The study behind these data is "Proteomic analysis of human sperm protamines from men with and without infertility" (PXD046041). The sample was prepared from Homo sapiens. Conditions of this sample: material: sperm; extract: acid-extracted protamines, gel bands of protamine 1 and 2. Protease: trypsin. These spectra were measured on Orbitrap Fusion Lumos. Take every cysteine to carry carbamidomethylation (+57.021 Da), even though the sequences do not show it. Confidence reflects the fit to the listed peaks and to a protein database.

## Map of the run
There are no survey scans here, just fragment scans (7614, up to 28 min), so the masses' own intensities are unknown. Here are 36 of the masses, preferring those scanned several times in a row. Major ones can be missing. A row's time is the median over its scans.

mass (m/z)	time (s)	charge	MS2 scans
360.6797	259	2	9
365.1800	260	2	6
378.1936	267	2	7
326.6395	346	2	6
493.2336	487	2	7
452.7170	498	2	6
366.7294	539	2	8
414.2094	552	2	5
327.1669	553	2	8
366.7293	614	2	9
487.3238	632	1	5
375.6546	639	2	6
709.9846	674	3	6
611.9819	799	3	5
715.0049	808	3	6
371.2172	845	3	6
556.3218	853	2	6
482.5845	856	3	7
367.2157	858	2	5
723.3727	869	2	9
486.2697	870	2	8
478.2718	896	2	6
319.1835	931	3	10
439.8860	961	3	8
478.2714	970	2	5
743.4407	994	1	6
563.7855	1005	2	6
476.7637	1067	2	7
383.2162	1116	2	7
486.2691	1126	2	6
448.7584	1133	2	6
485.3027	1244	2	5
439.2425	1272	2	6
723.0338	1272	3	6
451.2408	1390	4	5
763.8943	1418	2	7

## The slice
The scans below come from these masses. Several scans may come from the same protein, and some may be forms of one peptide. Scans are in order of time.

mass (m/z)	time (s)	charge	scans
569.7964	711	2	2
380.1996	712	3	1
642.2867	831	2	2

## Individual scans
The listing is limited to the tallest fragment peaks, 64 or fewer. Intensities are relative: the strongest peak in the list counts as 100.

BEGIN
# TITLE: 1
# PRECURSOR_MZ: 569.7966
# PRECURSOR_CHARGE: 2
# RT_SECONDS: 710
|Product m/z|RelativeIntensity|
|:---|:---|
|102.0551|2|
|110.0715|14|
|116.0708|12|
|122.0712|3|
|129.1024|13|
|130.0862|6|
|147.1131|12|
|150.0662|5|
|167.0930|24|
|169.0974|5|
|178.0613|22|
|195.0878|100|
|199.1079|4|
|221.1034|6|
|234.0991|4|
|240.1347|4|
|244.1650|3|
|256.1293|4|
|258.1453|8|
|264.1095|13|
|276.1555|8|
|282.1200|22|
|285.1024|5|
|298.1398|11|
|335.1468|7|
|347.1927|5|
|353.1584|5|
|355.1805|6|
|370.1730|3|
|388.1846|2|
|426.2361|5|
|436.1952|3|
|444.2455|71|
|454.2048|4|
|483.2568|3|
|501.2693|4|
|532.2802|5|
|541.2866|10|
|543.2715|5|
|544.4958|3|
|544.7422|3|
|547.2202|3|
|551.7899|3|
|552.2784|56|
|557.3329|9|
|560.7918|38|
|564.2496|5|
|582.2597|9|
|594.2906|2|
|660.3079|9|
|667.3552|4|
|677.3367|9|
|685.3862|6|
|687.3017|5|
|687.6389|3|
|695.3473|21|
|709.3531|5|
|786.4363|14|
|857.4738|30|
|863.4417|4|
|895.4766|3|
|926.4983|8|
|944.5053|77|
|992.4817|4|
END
Fragment matches: 147.1131: y1; 276.1555: y2; 347.1927: y3; 444.2455: y4; 557.3329: y5; 685.3862: y6; 786.4363: y7; 857.4738: y8; 944.5053: y9; 541.2866: y10(2+); 195.0878: b2; 282.1200: b3; 353.1584: b4; 454.2048: b5; 582.2597: b6; 695.3473: b7; 863.4417: b9; 992.4817: b10; 129.1024: y1-18; 130.0862: y1-17; 258.1453: y2-18; 426.2361: y4-18; 926.4983: y9-18; 532.2802: y10-18(2+); 264.1095: b3-18; 335.1468: b4-18; 436.1952: b5-18; 564.2496: b6-18; 677.3367: b7-18; 167.0930: a2; 667.3552: a7; 560.7918: precursor-18(2+); 169.0974: int. PA; 298.1398: int. PAE; 388.1846: int. SATQ; 102.0551: imm. E; 110.0715: imm. H
Likeliest peptide: GHSATQLPAEK
Confidence: 0.99
Source protein: Testis-specific H1 histone (H1-7, Q75WM6)

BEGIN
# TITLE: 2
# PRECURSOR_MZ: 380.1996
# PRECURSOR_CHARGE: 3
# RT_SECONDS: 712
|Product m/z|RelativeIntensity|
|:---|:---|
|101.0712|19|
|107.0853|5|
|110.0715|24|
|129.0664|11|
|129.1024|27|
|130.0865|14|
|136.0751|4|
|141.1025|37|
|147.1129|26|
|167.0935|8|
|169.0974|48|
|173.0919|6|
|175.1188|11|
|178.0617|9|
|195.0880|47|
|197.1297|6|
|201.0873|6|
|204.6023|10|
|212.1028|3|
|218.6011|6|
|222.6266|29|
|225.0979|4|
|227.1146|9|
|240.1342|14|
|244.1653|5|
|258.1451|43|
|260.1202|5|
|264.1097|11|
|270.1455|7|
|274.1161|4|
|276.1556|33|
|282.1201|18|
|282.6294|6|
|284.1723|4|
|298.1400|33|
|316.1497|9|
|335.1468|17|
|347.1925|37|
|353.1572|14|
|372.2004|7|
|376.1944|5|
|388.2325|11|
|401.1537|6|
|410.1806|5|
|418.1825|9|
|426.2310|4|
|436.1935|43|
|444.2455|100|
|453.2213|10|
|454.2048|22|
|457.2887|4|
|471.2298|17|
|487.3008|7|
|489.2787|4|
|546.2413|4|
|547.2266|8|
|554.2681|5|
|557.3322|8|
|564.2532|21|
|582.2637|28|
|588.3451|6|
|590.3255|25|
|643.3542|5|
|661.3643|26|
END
The same neutral mass as scan 1, in a different charge state and at about the same time. Recurring here: scan 1's b4, b5, b6, y1, y2, y3, y4 and y5.
Fragment matches: 147.1129: y1; 276.1556: y2; 347.1925: y3; 444.2455: y4; 222.6266: y4(2+); 557.3322: y5; 195.0880: b2; 282.1201: b3; 353.1572: b4; 454.2048: b5; 582.2637: b6; 129.1024: y1-18; 130.0865: y1-17; 258.1451: y2-18; 426.2310: y4-18; 264.1097: b3-18; 335.1468: b4-18; 436.1935: b5-18; 218.6011: b5-18(2+); 564.2532: b6-18; 282.6294: b6-18(2+); 167.0935: a2; 554.2681: a6; 141.1025: int. PA-28; 169.0974: int. PA; 173.0919: int. AT; 201.0873: int. AE; 225.0979: int. HS; 298.1400: int. PAE; 101.0712: imm. Q; 110.0715: imm. H
Likeliest peptide: GHSATQLPAEK
Confidence: 0.99
Source protein: Testis-specific H1 histone (H1-7, Q75WM6)

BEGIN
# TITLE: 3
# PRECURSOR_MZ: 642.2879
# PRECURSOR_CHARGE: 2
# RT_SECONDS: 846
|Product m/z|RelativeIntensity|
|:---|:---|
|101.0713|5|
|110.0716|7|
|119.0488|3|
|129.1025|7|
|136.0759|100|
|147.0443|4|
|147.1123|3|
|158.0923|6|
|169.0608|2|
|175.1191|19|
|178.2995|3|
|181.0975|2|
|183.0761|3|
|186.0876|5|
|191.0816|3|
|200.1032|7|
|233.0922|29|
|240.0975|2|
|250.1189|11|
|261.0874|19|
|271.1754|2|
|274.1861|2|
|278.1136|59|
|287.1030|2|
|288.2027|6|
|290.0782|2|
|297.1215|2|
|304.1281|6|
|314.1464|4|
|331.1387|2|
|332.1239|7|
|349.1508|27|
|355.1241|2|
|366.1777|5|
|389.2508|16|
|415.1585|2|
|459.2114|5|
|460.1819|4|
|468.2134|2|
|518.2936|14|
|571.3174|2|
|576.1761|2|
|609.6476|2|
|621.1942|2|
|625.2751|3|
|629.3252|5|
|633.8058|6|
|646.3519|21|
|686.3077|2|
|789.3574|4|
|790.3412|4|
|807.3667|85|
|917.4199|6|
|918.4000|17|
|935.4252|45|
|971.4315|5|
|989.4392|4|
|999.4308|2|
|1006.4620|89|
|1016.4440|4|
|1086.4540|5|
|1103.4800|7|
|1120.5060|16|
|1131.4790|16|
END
Fragment matches: 175.1191: y1; 288.2027: y2; 389.2508: y3; 518.2936: y4; 807.3667: y6; 935.4252: y7; 468.2134: y7(2+); 1006.4620: y8; 1120.5060: y9; 278.1136: b2; 349.1508: b3; 158.0923: y1-17; 271.1754: y2-17; 629.3252: y5-18; 789.3574: y6-18; 790.3412: y6-17; 917.4199: y7-18; 918.4000: y7-17; 459.2114: y7-18(2+); 989.4392: y8-17; 1103.4800: y9-17; 261.0874: b2-17; 331.1387: b3-18; 332.1239: b3-17; 460.1819: b4-17; 250.1189: a2; 186.0876: int. NA; 200.1032: int. AQ; 290.0782: int. CQ(deam); 314.1464: int. NAQ; 101.0713: imm. Q; 136.0759: imm. Y
Likeliest peptide: YNAQCQ(deam)ETIR
Confidence: 0.98
Source protein: Midkine (MDK, P21741)

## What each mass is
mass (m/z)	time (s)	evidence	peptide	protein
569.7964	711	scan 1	GHSATQLPAEK	H1-7
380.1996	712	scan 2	GHSATQLPAEK	H1-7
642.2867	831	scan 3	YNAQCQ(deam)ETIR	MDK